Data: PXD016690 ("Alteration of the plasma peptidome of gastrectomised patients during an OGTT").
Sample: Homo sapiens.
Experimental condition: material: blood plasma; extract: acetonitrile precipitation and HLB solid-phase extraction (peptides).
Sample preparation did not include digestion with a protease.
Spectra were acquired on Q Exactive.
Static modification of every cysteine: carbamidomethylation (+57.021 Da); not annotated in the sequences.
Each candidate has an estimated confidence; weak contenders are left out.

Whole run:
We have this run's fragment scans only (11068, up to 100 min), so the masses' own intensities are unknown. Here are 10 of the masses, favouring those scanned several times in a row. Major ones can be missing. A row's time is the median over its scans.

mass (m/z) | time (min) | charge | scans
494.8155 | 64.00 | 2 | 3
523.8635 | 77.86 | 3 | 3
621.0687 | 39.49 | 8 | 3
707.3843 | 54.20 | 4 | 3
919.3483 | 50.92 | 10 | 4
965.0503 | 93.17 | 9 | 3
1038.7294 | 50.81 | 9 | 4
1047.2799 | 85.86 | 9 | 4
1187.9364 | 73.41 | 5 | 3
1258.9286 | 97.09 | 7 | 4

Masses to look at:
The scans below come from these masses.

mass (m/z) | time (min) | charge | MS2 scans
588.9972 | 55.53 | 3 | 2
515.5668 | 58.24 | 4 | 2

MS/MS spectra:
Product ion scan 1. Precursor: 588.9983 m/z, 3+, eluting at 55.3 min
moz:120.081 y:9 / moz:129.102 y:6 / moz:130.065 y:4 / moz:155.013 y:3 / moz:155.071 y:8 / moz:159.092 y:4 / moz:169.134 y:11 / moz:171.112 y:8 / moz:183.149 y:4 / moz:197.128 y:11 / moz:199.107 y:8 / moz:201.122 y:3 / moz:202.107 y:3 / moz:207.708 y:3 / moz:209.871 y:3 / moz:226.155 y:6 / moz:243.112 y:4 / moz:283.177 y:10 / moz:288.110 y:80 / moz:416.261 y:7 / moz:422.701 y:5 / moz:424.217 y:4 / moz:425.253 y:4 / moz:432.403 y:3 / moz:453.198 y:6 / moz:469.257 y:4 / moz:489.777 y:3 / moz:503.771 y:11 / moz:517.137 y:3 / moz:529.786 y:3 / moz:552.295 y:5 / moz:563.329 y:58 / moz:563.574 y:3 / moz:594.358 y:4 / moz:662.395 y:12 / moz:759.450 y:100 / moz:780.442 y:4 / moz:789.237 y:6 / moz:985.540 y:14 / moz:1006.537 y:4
Ions assigned: 416.261 [y4], 563.329 [y5 +F], 662.395 [y6 +V], 759.450 [y7 +P], 985.540 [y9 +PE], 199.107 [b2 +TP], 594.358 [b6], 780.442 [b7 +W], 1006.537 [b9 +PE], 503.771 [b9(2+)], 552.295 [b10(2+) +P], 171.112 [a2], 169.134 [PV-CO internal], 197.128 [PV internal], 226.155 [PK internal], 283.177 [GPK internal], 469.257 [GPKW internal], 120.081 [immonium F], 159.092 [immonium W]
Best candidate: TPLGPKWPEPVFGRLA (0.90)

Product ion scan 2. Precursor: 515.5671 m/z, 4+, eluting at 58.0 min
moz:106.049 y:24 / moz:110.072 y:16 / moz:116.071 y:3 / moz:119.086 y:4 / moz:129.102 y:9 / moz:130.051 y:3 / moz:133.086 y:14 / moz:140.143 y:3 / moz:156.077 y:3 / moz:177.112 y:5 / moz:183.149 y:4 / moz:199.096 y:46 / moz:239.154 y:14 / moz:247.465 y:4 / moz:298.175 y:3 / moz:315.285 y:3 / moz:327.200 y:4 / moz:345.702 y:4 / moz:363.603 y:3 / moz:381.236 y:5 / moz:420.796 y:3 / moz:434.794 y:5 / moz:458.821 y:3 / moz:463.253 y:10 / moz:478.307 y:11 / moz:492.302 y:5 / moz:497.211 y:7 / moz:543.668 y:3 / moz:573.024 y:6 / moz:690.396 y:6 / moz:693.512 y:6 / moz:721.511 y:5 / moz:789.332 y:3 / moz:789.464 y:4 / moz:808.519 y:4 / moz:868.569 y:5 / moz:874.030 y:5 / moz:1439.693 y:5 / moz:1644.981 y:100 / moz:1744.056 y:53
Ions assigned: 106.049 [y1 +S], 721.511 [b6], 868.569 [b7 +F], 434.794 [b7(2+)], 478.307 [b8(2+) +S], 492.302 [b13(3+)], 1644.981 [b15 +LG], 1744.056 [b16 +V], 298.175 [y3-H2O], 693.512 [a6], 110.072 [immonium H]
Best candidate: KPRLLLFSPSVVHLGVPLS (0.90)

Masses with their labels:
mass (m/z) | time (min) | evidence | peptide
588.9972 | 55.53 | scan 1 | TPLGPKWPEPVFGRLA
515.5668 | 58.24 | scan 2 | KPRLLLFSPSVVHLGVPLS